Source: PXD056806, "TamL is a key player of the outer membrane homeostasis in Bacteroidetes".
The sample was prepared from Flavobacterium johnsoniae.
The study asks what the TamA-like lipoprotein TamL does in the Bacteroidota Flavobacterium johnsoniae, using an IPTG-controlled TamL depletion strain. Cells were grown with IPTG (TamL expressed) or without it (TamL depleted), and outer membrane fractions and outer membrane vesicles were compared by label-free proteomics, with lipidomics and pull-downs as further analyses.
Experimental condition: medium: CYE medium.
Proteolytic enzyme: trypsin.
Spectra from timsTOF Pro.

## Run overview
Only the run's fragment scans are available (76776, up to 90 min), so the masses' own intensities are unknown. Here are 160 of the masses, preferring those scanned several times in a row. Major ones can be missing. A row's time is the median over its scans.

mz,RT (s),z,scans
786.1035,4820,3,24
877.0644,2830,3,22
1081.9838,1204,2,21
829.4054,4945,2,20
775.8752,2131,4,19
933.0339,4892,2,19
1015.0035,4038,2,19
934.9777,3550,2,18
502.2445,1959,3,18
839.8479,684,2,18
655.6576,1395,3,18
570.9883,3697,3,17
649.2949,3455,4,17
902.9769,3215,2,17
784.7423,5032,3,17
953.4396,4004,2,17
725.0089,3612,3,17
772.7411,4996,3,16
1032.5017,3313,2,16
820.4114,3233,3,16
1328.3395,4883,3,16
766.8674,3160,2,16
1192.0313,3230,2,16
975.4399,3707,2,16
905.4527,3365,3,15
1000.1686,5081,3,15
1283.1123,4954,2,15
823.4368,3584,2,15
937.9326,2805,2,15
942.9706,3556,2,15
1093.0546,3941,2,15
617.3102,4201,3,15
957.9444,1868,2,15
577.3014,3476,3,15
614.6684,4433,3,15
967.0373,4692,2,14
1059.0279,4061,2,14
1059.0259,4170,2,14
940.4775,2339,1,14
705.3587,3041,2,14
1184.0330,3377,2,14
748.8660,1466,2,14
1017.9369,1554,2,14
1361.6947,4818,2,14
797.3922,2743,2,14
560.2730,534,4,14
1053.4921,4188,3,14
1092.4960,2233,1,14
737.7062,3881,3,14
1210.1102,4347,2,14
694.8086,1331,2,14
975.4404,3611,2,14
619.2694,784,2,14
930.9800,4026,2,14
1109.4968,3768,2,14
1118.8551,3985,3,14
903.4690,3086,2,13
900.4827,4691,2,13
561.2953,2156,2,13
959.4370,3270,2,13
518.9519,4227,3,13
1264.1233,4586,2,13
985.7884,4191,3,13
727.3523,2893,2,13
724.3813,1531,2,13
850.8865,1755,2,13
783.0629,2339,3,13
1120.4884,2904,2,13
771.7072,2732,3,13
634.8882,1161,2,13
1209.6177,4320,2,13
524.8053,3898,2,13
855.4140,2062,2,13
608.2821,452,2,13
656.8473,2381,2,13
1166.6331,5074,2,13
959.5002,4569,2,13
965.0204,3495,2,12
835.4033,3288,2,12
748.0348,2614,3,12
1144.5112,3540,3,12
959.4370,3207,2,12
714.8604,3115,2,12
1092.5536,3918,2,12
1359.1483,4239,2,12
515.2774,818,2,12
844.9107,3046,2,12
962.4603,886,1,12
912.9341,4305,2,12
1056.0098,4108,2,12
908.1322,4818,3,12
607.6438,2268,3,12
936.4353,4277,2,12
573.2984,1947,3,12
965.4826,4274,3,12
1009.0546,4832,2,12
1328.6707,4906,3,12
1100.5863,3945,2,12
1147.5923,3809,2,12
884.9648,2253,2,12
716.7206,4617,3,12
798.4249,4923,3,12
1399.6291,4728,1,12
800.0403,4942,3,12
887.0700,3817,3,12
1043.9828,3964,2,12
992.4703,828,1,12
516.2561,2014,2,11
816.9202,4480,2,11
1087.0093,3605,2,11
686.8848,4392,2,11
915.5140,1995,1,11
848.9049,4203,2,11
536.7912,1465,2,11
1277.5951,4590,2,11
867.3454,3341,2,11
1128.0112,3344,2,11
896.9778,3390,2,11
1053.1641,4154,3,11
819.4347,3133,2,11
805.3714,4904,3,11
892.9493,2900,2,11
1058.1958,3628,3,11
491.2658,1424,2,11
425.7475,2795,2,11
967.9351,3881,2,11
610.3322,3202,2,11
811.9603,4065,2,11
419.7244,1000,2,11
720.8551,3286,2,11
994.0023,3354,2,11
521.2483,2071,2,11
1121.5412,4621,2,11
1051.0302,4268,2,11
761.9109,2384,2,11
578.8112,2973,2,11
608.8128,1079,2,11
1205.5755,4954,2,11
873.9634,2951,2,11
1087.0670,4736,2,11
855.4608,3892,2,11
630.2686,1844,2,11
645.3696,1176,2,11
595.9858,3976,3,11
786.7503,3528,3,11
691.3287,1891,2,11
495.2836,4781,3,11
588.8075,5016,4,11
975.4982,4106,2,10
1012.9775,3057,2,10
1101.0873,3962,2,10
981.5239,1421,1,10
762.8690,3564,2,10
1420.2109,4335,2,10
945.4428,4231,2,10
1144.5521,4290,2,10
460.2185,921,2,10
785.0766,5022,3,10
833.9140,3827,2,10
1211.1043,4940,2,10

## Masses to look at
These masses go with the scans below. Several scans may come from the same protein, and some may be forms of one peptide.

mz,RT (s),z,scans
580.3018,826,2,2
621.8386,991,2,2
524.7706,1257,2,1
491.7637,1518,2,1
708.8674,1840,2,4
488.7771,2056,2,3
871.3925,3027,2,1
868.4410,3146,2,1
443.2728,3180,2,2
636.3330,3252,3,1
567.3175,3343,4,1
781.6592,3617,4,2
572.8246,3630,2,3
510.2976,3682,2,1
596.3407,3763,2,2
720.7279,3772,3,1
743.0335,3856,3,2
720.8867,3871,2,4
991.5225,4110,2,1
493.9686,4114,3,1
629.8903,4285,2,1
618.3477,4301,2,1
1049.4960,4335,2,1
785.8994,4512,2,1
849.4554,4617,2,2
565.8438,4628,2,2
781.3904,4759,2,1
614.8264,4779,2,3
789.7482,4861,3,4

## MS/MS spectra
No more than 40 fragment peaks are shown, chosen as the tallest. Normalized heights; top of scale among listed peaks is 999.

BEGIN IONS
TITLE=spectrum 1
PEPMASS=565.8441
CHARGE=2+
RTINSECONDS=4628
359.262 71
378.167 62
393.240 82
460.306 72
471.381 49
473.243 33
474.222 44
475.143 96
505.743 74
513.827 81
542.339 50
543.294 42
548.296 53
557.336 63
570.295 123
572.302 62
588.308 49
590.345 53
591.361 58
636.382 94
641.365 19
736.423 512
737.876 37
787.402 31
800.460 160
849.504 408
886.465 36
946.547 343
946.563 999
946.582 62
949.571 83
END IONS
Matched peaks: y3 359.262 | FET internal 378.167 | y4 460.306 | b5 542.339 | p-NH3 2+ 557.336 | y6 736.423 | y7 849.504 | y8 946.563
Leading candidate: AIPLFETVLK (very high)
Protein: Tetratricopeptide repeat protein (Fjoh_1276, A5FKG7)

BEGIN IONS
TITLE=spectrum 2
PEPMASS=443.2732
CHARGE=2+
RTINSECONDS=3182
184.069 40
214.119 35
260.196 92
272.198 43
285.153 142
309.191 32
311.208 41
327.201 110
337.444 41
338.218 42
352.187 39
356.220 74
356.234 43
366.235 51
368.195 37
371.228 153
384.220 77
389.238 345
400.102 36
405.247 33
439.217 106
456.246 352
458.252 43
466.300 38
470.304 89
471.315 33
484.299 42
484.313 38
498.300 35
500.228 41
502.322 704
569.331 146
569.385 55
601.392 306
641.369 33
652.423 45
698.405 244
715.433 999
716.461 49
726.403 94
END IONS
Matched peaks: NV internal 214.119 | y2 260.196 | b3 285.153 | INV internal 327.201 | y3-H2O 371.228 | b4 384.220 | y3 389.238 | NVIE internal 456.246 | y4-H2O 484.313 | y4 502.322 | y5 601.392 | y6-NH3 698.405 | y6 715.433
Leading candidate: GINVIEIK (very high)
Protein: TonB-dependent receptor, plug (Fjoh_1438, A5FJZ8)

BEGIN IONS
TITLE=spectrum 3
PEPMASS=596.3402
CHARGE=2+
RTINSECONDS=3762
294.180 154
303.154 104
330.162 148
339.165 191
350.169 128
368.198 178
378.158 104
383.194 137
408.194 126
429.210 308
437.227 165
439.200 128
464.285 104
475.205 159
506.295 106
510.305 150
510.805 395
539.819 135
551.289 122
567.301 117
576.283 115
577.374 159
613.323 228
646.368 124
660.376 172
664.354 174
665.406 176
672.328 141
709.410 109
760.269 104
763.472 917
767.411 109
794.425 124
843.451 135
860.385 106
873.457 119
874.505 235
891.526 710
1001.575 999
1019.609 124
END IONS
Matched peaks: y2 294.180 | b4 429.210 | y4 464.285 | y9 2+ 510.305 | y5 577.374 | y7 763.472 | b8-H2O 767.411 | y8-NH3 874.505 | y8 891.526 | y9-H2O 1001.575
Leading candidate: TAQQVSLGLFK (very high)
Protein: TonB-dependent receptor, plug (Fjoh_1438, A5FJZ8)

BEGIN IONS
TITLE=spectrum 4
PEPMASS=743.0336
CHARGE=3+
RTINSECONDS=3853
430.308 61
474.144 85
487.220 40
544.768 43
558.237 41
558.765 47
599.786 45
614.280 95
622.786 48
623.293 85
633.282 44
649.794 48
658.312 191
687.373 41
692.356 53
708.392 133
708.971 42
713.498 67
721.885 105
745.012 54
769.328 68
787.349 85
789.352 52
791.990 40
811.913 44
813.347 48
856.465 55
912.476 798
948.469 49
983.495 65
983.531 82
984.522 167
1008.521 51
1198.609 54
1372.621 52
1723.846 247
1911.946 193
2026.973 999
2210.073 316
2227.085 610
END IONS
Matched peaks: y4 430.308 | DDEN internal 474.144 | b10 2+ 558.765 | b11-NH3 2+ 614.280 | b11 2+ 622.786 | b12-NH3 2+ 649.794 | b12 2+ 658.312 | y6 708.392 | b7-H2O 769.328 | b7 787.349 | y8 912.476 | y9 983.531 | y11 1198.609 | b13 1372.621 | y17 1911.946 | y18 2026.973 | p 2227.085
Leading candidate: SLDDENLKNSQAGFYDGILK (very high)
Protein: TonB-dependent receptor, plug (Fjoh_1438, A5FJZ8)

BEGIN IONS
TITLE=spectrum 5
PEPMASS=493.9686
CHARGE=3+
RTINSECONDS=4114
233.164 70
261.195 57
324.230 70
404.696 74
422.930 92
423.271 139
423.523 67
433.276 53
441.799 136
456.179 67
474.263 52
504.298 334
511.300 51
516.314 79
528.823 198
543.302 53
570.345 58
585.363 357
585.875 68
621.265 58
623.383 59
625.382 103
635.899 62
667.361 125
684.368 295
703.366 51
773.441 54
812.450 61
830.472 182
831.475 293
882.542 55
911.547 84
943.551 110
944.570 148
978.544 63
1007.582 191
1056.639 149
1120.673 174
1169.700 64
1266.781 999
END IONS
Matched peaks: PLI internal 324.230 | y11 3+ 422.930 | y9 2+ 528.823 | y10 2+ 585.363 | y11-NH3 2+ 625.382 | y6 773.441 | y7-H2O 812.450 | y7 830.472 | y8 943.551 | y9 1056.639 | y11 1266.781
Leading candidate: NVPLILGERDILK (very high)
Protein: TonB-dependent receptor, plug (Fjoh_1438, A5FJZ8)

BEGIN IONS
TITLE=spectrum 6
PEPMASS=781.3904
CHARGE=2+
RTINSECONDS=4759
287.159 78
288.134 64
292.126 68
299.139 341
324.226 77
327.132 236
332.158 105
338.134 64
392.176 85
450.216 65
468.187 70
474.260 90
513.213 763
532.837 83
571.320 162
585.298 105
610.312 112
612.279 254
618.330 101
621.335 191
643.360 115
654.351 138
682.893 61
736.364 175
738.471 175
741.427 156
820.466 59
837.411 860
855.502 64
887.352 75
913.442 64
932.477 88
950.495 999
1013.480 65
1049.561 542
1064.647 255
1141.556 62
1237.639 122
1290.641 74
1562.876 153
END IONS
Matched peaks: a2 299.139 | b2 327.132 | y4 474.260 | b3 513.213 | b4 612.279 | y10 2+ 618.330 | y5 621.335 | y6 736.364 | y7 837.411 | y8-H2O 932.477 | y8 950.495 | y9 1049.561
Leading candidate: YYWVITDFDIAR (very high)
Protein: PAS domain S-box-containing protein (SAMN05444388_105270, A0A1M7BGP5)

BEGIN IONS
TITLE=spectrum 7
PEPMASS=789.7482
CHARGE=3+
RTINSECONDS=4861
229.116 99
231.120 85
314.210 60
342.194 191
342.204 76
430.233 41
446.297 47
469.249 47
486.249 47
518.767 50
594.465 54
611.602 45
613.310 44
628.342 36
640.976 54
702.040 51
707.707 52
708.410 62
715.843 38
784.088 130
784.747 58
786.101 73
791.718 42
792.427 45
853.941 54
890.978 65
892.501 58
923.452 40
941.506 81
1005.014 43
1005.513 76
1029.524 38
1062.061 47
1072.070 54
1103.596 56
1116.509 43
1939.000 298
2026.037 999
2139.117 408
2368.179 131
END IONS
Matched peaks: b2 229.116 | a3 314.210 | b3 342.204 | y4 446.297 | b5 486.249 | y13 2+ 708.410 | y16 2+ 890.978 | y17 2+ 941.506 | y19-NH3 2+ 1005.014 | y19-NH3 2+ isotope 1005.513 | y10 1103.596 | y18 1939.000 | y19 2026.037 | y20 2139.117
Leading candidate: DLISGTYSDAKIDDILNSVLSK (high)
Protein: TonB-dependent receptor, plug (Fjoh_1438, A5FJZ8)

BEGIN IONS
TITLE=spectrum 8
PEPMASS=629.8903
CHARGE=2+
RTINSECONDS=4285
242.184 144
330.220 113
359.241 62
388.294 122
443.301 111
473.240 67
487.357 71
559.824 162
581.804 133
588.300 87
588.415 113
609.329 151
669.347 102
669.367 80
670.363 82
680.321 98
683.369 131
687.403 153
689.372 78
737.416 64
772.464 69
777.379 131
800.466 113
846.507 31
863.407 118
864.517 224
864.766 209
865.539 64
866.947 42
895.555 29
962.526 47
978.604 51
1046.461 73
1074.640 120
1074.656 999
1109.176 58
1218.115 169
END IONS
Compared with scan 1, this peptide measures about 128.09 Da heavier. Moved by the same mass: that scan's y3 to 487.357 (y4 here), y6 to 864.517 (y7 here), y8 to 1074.656 (y9 here).
Matched peaks: y3 388.294 | y4 487.357 | PLFET internal 588.300 | y5 588.415 | y7-H2O 846.507 | y7 864.517 | y9 1074.656
Leading candidate: AIPLFETVLKK (very high)
Protein: Tetratricopeptide repeat protein (Fjoh_1276, A5FKG7)

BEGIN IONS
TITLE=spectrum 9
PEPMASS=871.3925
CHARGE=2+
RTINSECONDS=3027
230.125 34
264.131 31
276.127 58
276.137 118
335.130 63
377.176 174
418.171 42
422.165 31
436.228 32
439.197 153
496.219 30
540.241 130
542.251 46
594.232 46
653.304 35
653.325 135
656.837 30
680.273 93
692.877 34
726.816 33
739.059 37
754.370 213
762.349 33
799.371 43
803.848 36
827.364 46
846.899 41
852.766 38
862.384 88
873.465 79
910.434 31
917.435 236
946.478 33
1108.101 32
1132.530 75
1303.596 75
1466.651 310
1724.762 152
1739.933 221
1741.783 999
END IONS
Matched peaks: b2 276.137 | y3 377.176 | YGNS internal 422.165 | b3 439.197 | b4 496.219 | y4 540.241 | y5 653.325 | b6-NH3 680.273 | y6 754.370 | p-H2O 2+ 862.384 | y7 917.435 | y9 1132.530 | y11 1303.596 | y12 1466.651 | p 1741.783
Leading candidate: FQYGNSQYTLYSDR (very high)
Protein: TonB-dependent receptor, plug (Fjoh_1438, A5FJZ8)

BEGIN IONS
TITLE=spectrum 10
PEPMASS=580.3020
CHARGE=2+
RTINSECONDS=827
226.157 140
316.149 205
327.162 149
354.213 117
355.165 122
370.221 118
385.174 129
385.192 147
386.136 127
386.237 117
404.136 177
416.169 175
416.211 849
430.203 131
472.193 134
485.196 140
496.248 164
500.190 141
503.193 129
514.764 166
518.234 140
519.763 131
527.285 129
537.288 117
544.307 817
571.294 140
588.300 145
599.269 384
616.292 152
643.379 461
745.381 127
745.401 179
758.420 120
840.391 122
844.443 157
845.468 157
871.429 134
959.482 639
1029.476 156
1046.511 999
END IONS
Matched peaks: b3 316.149 | PQT internal 327.162 | KPQ internal 354.213 | b4-H2O 385.174 | y4 416.211 | b5-NH3 500.190 | y5-NH3 527.285 | y5 544.307 | p-H2O 2+ 571.294 | a6 588.300 | b6-NH3 599.269 | b6 616.292 | y6 643.379 | y8 844.443 | y9 959.482 | y10-NH3 1029.476 | y10 1046.511
Leading candidate: LSDSNVKPQTA (very high)
Protein: TonB-dependent receptor, plug (Fjoh_1438, A5FJZ8)

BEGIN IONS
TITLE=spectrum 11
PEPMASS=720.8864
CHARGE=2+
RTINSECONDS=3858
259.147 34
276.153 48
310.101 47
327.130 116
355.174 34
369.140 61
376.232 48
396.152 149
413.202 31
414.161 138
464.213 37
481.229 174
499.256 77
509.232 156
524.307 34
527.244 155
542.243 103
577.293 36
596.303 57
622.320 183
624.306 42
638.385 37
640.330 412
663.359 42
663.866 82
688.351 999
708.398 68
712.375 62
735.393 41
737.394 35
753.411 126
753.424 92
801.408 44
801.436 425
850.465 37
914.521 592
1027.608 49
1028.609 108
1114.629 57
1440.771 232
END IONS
Matched peaks: y2 276.153 | b3-NH3 310.101 | b3 327.130 | b4-H2O 396.152 | PTDV internal 413.202 | b4 414.161 | b5-H2O 509.232 | b5 527.244 | PTDVE internal 542.243 | b6-H2O 622.320 | PNSLLI internal 638.385 | b6 640.330 | y12 2+ 663.359 | y6 688.351 | p-NH3 2+ 712.375 | b7-H2O 735.393 | b7 753.411 | y7 801.436 | b8 850.465 | y8 914.521 | y9 1027.608 | y10 1114.629
Leading candidate: DPNSLLIPTDVEK (very high)
Protein: TonB-dependent receptor, plug (Fjoh_1438, A5FJZ8)

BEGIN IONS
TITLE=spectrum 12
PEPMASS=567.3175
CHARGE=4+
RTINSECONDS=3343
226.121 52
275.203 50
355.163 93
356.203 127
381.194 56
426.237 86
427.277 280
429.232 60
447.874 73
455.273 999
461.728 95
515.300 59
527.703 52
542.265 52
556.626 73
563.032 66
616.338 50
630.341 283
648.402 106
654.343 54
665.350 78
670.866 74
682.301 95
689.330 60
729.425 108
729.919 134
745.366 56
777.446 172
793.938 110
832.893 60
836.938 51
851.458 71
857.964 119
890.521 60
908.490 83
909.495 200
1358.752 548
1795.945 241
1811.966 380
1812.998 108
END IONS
Matched peaks: y2 275.203 | b3 356.203 | a4 427.277 | EVVT internal 429.232 | b4 455.273 | y10 2+ 630.341 | y5 648.402 | PQEVVT internal 654.343 | y11-H2O 2+ 670.866 | y12 2+ 729.425 | y6 777.446 | y13 2+ 793.938 | y14 2+ 857.964 | y7 890.521 | b8 908.490 | y11 1358.752 | y15 1811.966
Leading candidate: RQAVPQEVVTMHIEPLYKK (very high)
Protein: PAS domain S-box-containing protein (SAMN05444388_105270, A0A1M7BGP5)

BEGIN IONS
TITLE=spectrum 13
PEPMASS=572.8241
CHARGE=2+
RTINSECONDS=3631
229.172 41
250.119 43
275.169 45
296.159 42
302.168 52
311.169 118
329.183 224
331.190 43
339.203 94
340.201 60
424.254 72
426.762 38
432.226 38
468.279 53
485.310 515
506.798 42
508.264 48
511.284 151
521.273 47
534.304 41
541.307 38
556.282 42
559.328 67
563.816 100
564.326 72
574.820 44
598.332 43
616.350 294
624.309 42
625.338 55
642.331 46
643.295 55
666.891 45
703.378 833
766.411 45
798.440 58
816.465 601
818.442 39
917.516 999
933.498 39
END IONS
Matched peaks: y2 275.169 | b3-H2O 311.169 | b3 329.183 | PIQ internal 339.203 | b4-H2O 424.254 | y4-NH3 468.279 | y4 485.310 | y9-H2O 2+ 506.798 | b5-H2O 511.284 | p-H2O 2+ 563.816 | y5 616.350 | b6-H2O 642.331 | y6 703.378 | y7 816.465 | y8 917.516
Leading candidate: NLTLSMPIQK (very high)
Protein: TonB-dependent receptor, plug (Fjoh_1438, A5FJZ8)

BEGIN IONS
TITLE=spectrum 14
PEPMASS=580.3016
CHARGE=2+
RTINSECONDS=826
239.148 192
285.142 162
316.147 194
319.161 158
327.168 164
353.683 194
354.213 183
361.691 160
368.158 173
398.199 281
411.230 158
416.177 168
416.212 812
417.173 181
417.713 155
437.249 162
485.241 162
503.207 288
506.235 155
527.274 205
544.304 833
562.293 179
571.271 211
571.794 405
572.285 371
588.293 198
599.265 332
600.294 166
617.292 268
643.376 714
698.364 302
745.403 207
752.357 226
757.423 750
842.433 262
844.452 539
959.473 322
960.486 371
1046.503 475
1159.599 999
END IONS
Same precursor as scan 10 and at about the same time. Shared peaks include that scan's b3, y4, y5, y6, y8, y9 and y10.
Matched peaks: b3 316.147 | y3 319.161 | KPQ internal 354.213 | y4-H2O 398.199 | DSNV internal 416.177 | y4 416.212 | y5-NH3 527.274 | y5 544.304 | p-NH3 2+ 571.794 | b6-NH3 599.265 | y6 643.376 | y7 757.423 | y8 844.452 | y9 959.473 | y10 1046.503
Leading candidate: LSDSNVKPQTA (very high)
Protein: TonB-dependent receptor, plug (Fjoh_1438, A5FJZ8)

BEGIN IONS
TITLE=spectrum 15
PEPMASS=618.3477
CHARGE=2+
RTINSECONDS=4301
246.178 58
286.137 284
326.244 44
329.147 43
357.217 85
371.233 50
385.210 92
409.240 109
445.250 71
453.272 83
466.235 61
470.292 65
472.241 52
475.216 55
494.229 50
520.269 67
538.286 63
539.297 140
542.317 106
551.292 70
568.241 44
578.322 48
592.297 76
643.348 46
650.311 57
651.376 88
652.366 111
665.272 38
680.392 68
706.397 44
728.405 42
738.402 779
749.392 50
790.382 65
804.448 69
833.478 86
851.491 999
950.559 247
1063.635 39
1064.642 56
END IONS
Matched peaks: y2 246.178 | b3 286.137 | IVL internal 326.244 | b4 385.210 | y3 409.240 | y4-H2O 520.269 | y4 538.286 | y5 651.376 | b7-H2O 680.392 | y6 738.402 | y7-H2O 833.478 | y7 851.491 | y8 950.559 | y9 1063.635
Leading candidate: GDIVLSLEYVK (very high)
Protein: peptidylprolyl isomerase (ppiB, Q8KRN2)

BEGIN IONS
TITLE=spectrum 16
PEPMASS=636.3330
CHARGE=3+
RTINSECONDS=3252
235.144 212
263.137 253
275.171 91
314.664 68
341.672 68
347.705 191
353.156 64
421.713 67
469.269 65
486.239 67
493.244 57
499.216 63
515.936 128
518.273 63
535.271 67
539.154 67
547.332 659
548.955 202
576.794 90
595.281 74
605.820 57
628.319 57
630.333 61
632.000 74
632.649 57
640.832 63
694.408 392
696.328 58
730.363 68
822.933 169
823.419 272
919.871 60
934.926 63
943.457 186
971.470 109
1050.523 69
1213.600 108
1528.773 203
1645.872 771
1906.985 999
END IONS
Matched peaks: a2 235.144 | b2 263.137 | y5 2+ 347.705 | HQS internal 353.156 | b7 2+ 421.713 | b8 2+ 486.239 | y12 3+ 515.936 | y4 547.332 | y13 3+ 548.955 | p-H2O 3+ 630.333 | y10 2+ 640.832 | y5 694.408 | y13 2+ 822.933 | b8 971.470 | b10 1213.600 | y12-NH3 1528.773 | p 1906.985
Leading candidate: YVVQHQSEIEFPFKR (high)
Protein: Histidine--tRNA ligase (hisS, A5F9R5)

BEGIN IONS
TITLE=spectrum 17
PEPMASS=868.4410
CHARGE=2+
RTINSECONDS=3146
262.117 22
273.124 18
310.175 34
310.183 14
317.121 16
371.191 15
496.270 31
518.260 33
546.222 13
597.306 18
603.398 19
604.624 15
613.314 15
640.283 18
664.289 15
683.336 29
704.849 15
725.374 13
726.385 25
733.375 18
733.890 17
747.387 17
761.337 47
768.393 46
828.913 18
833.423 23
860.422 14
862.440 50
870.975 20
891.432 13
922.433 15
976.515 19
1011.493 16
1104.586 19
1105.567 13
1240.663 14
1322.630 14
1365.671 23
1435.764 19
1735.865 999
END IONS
Matched peaks: y2 310.175 | b4 371.191 | y4 496.270 | b5 518.260 | y12 2+ 683.336 | b14-H2O 2+ 704.849 | y7 725.374 | b7 761.337 | y14 2+ 768.393 | y8 862.440 | b9 1011.493 | y10 1104.586 | y12 1365.671 | p 1735.865
Leading candidate: AEAVFNEIHAGTSVYK (very high)
Protein: Tetratricopeptide repeat protein (Fjoh_1276, A5FKG7)

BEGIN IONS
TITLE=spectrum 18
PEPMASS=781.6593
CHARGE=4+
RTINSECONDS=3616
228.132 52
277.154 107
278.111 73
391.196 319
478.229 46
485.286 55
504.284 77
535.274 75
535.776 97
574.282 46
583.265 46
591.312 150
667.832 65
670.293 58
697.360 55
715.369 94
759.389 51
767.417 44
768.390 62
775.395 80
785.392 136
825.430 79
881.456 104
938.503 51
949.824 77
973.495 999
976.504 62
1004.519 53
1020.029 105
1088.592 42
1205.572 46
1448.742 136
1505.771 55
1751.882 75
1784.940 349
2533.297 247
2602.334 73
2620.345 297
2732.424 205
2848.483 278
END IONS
Matched peaks: NI internal 228.132 | b2 277.154 | b3 391.196 | YNIS internal 478.229 | b4 504.284 | y9-NH3 2+ 535.274 | y9-NH3 2+ isotope 535.776 | b5-NH3 574.282 | PGYQH internal 583.265 | b5 591.312 | y6 775.395 | y25 3+ 949.824 | y8 973.495 | y26 2+ 1505.771 | y22 2533.297 | y23-H2O 2602.334 | y23 2620.345
Leading candidate: LYNISPGYQHPKDPNSLLIPTDVEKER (high)
Protein: TonB-dependent receptor, plug (Fjoh_1438, A5FJZ8)

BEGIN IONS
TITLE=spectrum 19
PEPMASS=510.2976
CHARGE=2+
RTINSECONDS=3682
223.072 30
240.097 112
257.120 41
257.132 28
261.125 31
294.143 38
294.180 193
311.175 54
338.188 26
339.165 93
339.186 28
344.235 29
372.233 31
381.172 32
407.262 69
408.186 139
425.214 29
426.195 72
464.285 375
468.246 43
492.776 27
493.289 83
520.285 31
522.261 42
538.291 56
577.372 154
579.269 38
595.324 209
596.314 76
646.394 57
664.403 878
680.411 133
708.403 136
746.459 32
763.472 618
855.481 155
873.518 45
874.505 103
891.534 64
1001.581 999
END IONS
Against scan 3, the neutral mass is about 172.09 Da lighter. Shared peaks include scan 3's y2, y4, y5, y7 and y8. Shifted by that mass: that scan's b4 to 257.120 (b2 here).
Matched peaks: b2-NH3 240.097 | b2 257.120 | y2 294.180 | b3-H2O 338.188 | b3-NH3 339.165 | y3 407.262 | b4-H2O 425.214 | b4-NH3 426.195 | y4 464.285 | b5-H2O 538.291 | y5 577.372 | b6-H2O 595.324 | b6-NH3 596.314 | y6-H2O 646.394 | y6 664.403 | b7-H2O 708.403 | y7-NH3 746.459 | y7 763.472 | b8-H2O 855.481 | y8-H2O 873.518 | y8-NH3 874.505 | y8 891.534
Leading candidate: QQVSLGLFK (very high)
Protein: TonB-dependent receptor, plug (Fjoh_1438, A5FJZ8)

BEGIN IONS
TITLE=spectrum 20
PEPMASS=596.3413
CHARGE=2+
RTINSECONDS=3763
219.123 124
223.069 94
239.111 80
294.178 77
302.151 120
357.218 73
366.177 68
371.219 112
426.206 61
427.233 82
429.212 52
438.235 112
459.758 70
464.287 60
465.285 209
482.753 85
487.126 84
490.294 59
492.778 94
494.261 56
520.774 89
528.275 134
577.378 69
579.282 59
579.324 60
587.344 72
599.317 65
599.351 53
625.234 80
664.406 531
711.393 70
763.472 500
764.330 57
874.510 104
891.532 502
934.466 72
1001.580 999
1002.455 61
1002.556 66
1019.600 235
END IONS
The same precursor as scan 3 and at about the same time. Recurring here: that scan's b4, y2, y4, y5, y7 and y8.
Matched peaks: y2 294.178 | AQQV internal 427.233 | b4 429.212 | y4 464.287 | b5 528.275 | y5 577.378 | p-H2O 2+ 587.344 | y6 664.406 | y7 763.472 | y8-NH3 874.510 | y8 891.532 | y9-H2O 1001.580 | y9-NH3 1002.556 | y9 1019.600
Leading candidate: TAQQVSLGLFK (very high)
Protein: TonB-dependent receptor, plug (Fjoh_1438, A5FJZ8)

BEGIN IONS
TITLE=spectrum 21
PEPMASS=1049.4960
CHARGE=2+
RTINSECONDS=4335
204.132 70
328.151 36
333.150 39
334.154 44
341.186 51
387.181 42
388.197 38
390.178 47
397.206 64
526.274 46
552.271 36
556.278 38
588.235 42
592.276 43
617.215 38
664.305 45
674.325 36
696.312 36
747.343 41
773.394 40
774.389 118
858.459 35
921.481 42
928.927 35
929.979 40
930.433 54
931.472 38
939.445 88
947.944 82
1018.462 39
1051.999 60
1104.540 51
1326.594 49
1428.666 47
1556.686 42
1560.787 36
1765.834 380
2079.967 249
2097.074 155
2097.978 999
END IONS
Matched peaks: no ion series assigned
Leading candidate: unassigned

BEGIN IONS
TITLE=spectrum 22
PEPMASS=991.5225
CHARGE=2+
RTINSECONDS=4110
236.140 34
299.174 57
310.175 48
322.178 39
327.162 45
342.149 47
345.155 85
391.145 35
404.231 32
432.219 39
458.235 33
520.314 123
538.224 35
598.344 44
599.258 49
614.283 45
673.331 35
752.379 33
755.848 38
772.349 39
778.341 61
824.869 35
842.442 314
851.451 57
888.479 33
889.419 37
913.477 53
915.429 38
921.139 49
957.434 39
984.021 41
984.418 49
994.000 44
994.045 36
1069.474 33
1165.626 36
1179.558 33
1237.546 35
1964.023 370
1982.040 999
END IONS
Matched peaks: b3 299.174 | y2 310.175 | y4 520.314 | b7 752.379 | y14 2+ 842.442 | b8 851.451 | p 1982.040
Leading candidate: QAVPQEVVTMHIEPLYK (high)
Protein: PAS domain S-box-containing protein (SAMN05444388_105270, A0A1M7BGP5)

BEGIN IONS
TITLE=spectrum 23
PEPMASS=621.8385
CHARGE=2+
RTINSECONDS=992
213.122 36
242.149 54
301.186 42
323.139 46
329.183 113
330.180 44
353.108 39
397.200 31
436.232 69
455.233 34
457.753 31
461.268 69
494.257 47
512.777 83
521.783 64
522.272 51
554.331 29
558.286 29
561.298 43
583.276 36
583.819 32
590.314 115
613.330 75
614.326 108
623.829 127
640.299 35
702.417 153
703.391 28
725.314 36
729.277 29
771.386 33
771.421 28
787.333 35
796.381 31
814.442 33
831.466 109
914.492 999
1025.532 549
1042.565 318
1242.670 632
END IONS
Matched peaks: no ion series assigned
Leading candidate: unknown

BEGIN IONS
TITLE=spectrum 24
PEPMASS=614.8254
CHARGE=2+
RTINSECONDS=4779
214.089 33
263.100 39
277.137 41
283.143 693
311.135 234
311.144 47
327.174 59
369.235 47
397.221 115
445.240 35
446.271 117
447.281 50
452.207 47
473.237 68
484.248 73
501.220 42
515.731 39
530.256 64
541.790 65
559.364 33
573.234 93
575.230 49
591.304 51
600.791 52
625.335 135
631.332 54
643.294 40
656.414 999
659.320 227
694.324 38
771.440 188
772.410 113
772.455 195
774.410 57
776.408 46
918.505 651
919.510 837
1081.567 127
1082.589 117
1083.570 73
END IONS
Matched peaks: FD internal 263.100 | a2 283.143 | b2 311.135 | PIW internal 397.221 | y3 446.271 | FDPI internal 473.237 | y4 559.364 | b4 573.234 | y5 656.414 | y6 771.440 | y7 918.505 | y8 1081.567
Leading candidate: FYFDPIWLK (very high)
Protein: TonB-dependent receptor, plug (Fjoh_1438, A5FJZ8)

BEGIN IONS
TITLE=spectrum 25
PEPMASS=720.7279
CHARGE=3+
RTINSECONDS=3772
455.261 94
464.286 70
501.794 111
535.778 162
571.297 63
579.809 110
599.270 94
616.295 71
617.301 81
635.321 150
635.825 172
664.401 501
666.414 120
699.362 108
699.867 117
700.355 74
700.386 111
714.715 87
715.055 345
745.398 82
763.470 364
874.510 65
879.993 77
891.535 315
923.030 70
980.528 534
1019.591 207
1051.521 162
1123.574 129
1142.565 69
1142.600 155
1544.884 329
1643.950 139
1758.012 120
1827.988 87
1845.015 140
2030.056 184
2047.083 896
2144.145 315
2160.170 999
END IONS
Compared with scan 20, this peptide measures about 968.49 Da heavier. Recurring here: that scan's y4, y6, y7, y8 and y9.
Matched peaks: KPQT internal 455.261 | y4 464.286 | y9-NH3 2+ 501.794 | b10 2+ 535.778 | b11 2+ 571.297 | b6-NH3 599.270 | b6 616.295 | b12 2+ 635.321 | b12 2+ isotope 635.825 | y6 664.401 | b13 2+ 699.362 | b13 2+ isotope 699.867 | y13-NH3 2+ 700.386 | p-H2O 3+ 714.715 | p-NH3 3+ 715.055 | y7 763.470 | y8-NH3 874.510 | y8 891.535 | y17 2+ 923.030 | y18 2+ 980.528 | y9 1019.591 | b11-H2O 1123.574 | y14 1544.884 | y15 1643.950 | y16 1758.012 | y17-NH3 1827.988 | y17 1845.015 | y19-NH3 2030.056 | y19 2047.083 | p 2160.170
Leading candidate: LSDSNVKPQTAQQVSLGLFK (very high)
Protein: TonB-dependent receptor, plug (Fjoh_1438, A5FJZ8)

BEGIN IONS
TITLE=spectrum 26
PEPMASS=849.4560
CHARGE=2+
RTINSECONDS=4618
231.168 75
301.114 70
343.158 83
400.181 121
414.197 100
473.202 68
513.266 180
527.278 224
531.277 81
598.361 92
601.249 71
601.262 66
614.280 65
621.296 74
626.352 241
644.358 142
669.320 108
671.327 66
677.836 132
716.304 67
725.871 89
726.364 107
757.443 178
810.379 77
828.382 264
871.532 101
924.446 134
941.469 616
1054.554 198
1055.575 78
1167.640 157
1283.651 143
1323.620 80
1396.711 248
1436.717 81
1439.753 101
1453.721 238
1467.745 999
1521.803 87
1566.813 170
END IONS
Matched peaks: y2 231.168 | DNA internal 301.114 | LDN internal 343.158 | DNAV internal 400.181 | LDNA internal 414.197 | b5 473.202 | y5-H2O 513.266 | y5 531.277 | b6 601.262 | y6-H2O 626.352 | y6 644.358 | b14-NH3 2+ 725.871 | y7 757.443 | b8-H2O 810.379 | b8 828.382 | b9-NH3 924.446 | b9 941.469 | b10 1054.554 | b11 1167.640 | b13 1396.711 | a14 1439.753 | b14 1467.745 | b15 1566.813
Leading candidate: GGKDDQNLILLDNAVL (very high)
Protein: TonB-dependent receptor, plug (Fjoh_1438, A5FJZ8)

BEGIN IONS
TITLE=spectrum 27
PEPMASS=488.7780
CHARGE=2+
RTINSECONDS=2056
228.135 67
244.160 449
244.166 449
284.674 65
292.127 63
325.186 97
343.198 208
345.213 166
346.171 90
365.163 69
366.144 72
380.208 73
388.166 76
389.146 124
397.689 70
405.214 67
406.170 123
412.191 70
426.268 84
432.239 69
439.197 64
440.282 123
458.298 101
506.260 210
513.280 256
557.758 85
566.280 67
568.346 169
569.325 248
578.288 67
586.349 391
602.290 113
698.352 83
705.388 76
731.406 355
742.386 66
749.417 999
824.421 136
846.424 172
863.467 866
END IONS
Matched peaks: b2 228.135 | y2 244.166 | y5-H2O 2+ 284.674 | QLT-H2O internal 325.186 | QLT internal 343.198 | y3 345.213 | YQL internal 405.214 | y7 2+ 432.239 | y4-H2O 440.282 | y4 458.298 | YQLT internal 506.260 | y5-H2O 568.346 | y5-NH3 569.325 | y5 586.349 | y6-H2O 731.406 | y6 749.417 | y7-NH3 846.424 | y7 863.467
Leading candidate: LNYQLTPK (very high)
Protein: TonB-dependent receptor, plug (Fjoh_1438, A5FJZ8)

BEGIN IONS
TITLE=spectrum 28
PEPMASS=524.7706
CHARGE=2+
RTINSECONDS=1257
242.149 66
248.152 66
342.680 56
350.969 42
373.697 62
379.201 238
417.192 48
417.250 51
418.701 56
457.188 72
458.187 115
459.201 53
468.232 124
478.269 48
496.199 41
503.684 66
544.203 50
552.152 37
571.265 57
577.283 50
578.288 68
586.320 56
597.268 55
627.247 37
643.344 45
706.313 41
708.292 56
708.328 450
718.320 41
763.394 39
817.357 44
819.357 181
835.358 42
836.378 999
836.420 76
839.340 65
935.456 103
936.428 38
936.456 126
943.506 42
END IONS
Matched peaks: y3 379.201 | y7 2+ 418.701 | VQDD internal 458.187 | y8 2+ 468.232 | y4 478.269 | b5 571.265 | y6 708.328 | y7-NH3 819.357 | y7 836.378 | y8 935.456
Leading candidate: IVQDDVMTK (very high)
Protein: peptidylprolyl isomerase (ppiB, Q8KRN2)

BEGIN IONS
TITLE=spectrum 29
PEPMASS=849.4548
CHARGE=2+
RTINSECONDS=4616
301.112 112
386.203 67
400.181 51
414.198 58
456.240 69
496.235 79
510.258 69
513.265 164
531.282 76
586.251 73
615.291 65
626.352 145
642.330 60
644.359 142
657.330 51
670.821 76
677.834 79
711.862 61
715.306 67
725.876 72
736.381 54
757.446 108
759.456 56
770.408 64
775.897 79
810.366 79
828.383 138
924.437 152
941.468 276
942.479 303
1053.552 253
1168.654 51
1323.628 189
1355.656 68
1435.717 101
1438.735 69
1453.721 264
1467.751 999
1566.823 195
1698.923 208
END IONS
The same precursor as scan 26 and at about the same time. Recurring here: scan 26's b8, b9, b14, b15, y5, y6 and y7.
Matched peaks: DNAV internal 400.181 | LDNA internal 414.198 | y5-H2O 513.265 | y5 531.282 | y6-H2O 626.352 | y6 644.359 | b7 715.306 | b14-NH3 2+ 725.876 | y7 757.446 | b8-H2O 810.366 | b8 828.383 | b9-NH3 924.437 | b9 941.468 | b9 isotope 942.479 | y13-NH3 1438.735 | b14 1467.751 | b15 1566.823
Leading candidate: GGKDDQNLILLDNAVL (high)
Protein: TonB-dependent receptor, plug (Fjoh_1438, A5FJZ8)

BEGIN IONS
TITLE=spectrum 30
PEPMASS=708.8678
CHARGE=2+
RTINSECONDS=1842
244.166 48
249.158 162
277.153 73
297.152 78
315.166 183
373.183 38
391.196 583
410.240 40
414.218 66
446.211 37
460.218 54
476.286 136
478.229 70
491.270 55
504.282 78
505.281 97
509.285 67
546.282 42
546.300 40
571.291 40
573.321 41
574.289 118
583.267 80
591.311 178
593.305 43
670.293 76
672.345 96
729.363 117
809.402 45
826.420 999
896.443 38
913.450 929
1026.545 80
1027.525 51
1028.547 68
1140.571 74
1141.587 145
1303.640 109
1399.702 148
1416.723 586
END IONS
Relative to scan 18, the neutral mass is about 1706.89 Da lighter. The peaks in common include scan 18's b2, b3, b4 and b5. Moved by the same mass: that scan's y22 to 826.420 (y7 here), y23 to 913.450 (y8 here).
Matched peaks: y2 244.166 | a2 249.158 | b2 277.153 | NIS internal 315.166 | b3-H2O 373.183 | b3 391.196 | a4 476.286 | YNIS internal 478.229 | y4-H2O 491.270 | b4 504.282 | y4 509.285 | b5-NH3 574.289 | b5 591.311 | y5 672.345 | y6 729.363 | y7-NH3 809.402 | y7 826.420 | y8-NH3 896.443 | y8 913.450 | y9 1026.545 | y10 1140.571 | y11 1303.640 | p 1416.723
Leading candidate: LYNISPGYQHPK (very high)
Protein: TonB-dependent receptor, plug (Fjoh_1438, A5FJZ8)

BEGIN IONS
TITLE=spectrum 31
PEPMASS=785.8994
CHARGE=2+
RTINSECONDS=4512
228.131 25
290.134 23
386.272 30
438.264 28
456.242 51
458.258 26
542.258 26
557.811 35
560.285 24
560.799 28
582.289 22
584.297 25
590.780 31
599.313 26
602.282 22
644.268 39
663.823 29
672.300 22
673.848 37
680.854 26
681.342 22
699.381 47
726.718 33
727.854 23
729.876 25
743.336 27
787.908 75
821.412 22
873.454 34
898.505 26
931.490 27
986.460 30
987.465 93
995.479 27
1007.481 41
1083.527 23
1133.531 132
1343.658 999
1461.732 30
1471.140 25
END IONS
Matched peaks: b2 228.131 | b4 438.264 | y12-NH3 2+ 663.823 | b6 699.381 | y13-NH3 2+ 727.854 | y9 986.460 | y10 1133.531 | y12 1343.658
Leading candidate: VQPLFNFSGTFADK (high)
Protein: Histidine--tRNA ligase (hisS, A5F9R5)

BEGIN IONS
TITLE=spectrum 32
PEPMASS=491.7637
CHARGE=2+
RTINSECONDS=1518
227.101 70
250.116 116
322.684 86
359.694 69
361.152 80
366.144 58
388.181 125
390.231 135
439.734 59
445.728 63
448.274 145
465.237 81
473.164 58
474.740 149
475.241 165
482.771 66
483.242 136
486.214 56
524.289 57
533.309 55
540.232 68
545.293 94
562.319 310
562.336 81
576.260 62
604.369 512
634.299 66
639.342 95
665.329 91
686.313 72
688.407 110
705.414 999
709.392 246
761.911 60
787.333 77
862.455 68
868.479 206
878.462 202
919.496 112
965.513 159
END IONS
Matched peaks: a2 250.116 | b3-H2O 361.152 | y4 390.231 | p-NH3 2+ 483.242 | b5-NH3 576.260 | y6 604.369 | y7 705.414 | y8 868.479
Leading candidate: NYTITGSVK (very high)
Protein: TonB-dependent receptor, plug (Fjoh_1438, A5FJZ8)

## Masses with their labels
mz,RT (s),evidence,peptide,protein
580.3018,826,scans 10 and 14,LSDSNVKPQTA,"TonB-dependent receptor, plug (A5FJZ8)"
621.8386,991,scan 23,no label,-
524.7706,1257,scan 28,IVQDDVMTK,ppiB
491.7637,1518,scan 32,NYTITGSVK,"TonB-dependent receptor, plug (A5FJZ8)"
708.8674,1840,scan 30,LYNISPGYQHPK,"TonB-dependent receptor, plug (A5FJZ8)"
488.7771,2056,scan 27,LNYQLTPK,"TonB-dependent receptor, plug (A5FJZ8)"
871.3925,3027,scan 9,FQYGNSQYTLYSDR,"TonB-dependent receptor, plug (A5FJZ8)"
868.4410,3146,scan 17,AEAVFNEIHAGTSVYK,Tetratricopeptide repeat protein (A5FKG7)
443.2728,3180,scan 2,GINVIEIK,"TonB-dependent receptor, plug (A5FJZ8)"
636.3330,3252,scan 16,YVVQHQSEIEFPFKR,hisS
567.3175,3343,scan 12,RQAVPQEVVTMHIEPLYKK,PAS domain S-box-containing protein (A0A1M7BGP5)
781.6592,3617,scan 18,LYNISPGYQHPKDPNSLLIPTDVEKER,"TonB-dependent receptor, plug (A5FJZ8)"
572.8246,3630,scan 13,NLTLSMPIQK,"TonB-dependent receptor, plug (A5FJZ8)"
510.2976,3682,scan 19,QQVSLGLFK,"TonB-dependent receptor, plug (A5FJZ8)"
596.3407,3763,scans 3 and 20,TAQQVSLGLFK,"TonB-dependent receptor, plug (A5FJZ8)"
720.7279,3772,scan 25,LSDSNVKPQTAQQVSLGLFK,"TonB-dependent receptor, plug (A5FJZ8)"
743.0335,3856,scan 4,SLDDENLKNSQAGFYDGILK,"TonB-dependent receptor, plug (A5FJZ8)"
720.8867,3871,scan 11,DPNSLLIPTDVEK,"TonB-dependent receptor, plug (A5FJZ8)"
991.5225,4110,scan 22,QAVPQEVVTMHIEPLYK,PAS domain S-box-containing protein (A0A1M7BGP5)
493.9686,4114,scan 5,NVPLILGERDILK,"TonB-dependent receptor, plug (A5FJZ8)"
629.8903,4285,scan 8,AIPLFETVLKK,Tetratricopeptide repeat protein (A5FKG7)
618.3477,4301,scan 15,GDIVLSLEYVK,ppiB
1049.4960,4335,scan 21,no label,-
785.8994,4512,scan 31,VQPLFNFSGTFADK,hisS
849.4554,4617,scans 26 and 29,GGKDDQNLILLDNAVL,"TonB-dependent receptor, plug (A5FJZ8)"
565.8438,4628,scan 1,AIPLFETVLK,Tetratricopeptide repeat protein (A5FKG7)
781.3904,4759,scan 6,YYWVITDFDIAR,PAS domain S-box-containing protein (A0A1M7BGP5)
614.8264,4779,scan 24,FYFDPIWLK,"TonB-dependent receptor, plug (A5FJZ8)"
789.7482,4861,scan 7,DLISGTYSDAKIDDILNSVLSK,"TonB-dependent receptor, plug (A5FJZ8)"

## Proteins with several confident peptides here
- Scans 1, 8 and 17: 3 peptides of Tetratricopeptide repeat protein (Fjoh_1276, A5FKG7). These scans cover residues 147-157 and 180-195 of its 240 residues.
- Scans 2, 3, 4, 5, 7, 9, 10, 11, 13, 14, 18, 19, 20, 24, 25, 26, 27, 29, 30 and 32: 17 peptides of TonB-dependent receptor, plug (Fjoh_1438, A5FJZ8). These scans cover residues 50-58, 62-83, 165-173, 210-217, 277-289, 311-326, 390-399, 419-438, 527-534, 545-571, 684-703 and 837-850 of its 928 residues.
- Scans 6, 12 and 22: 3 peptides of PAS domain S-box-containing protein (SAMN05444388_105270, A0A1M7BGP5). These scans cover residues 98-109 and 122-140 of its 208 residues.
- Scans 15 and 28: 2 peptides of peptidylprolyl isomerase (ppiB, Q8KRN2). These scans cover residues 51-61 and 181-189 of its 372 residues.
- Scans 16 and 31: 2 peptides of Histidine--tRNA ligase (hisS, A5F9R5). These scans cover residues 128-142 and 255-268 of its 475 residues.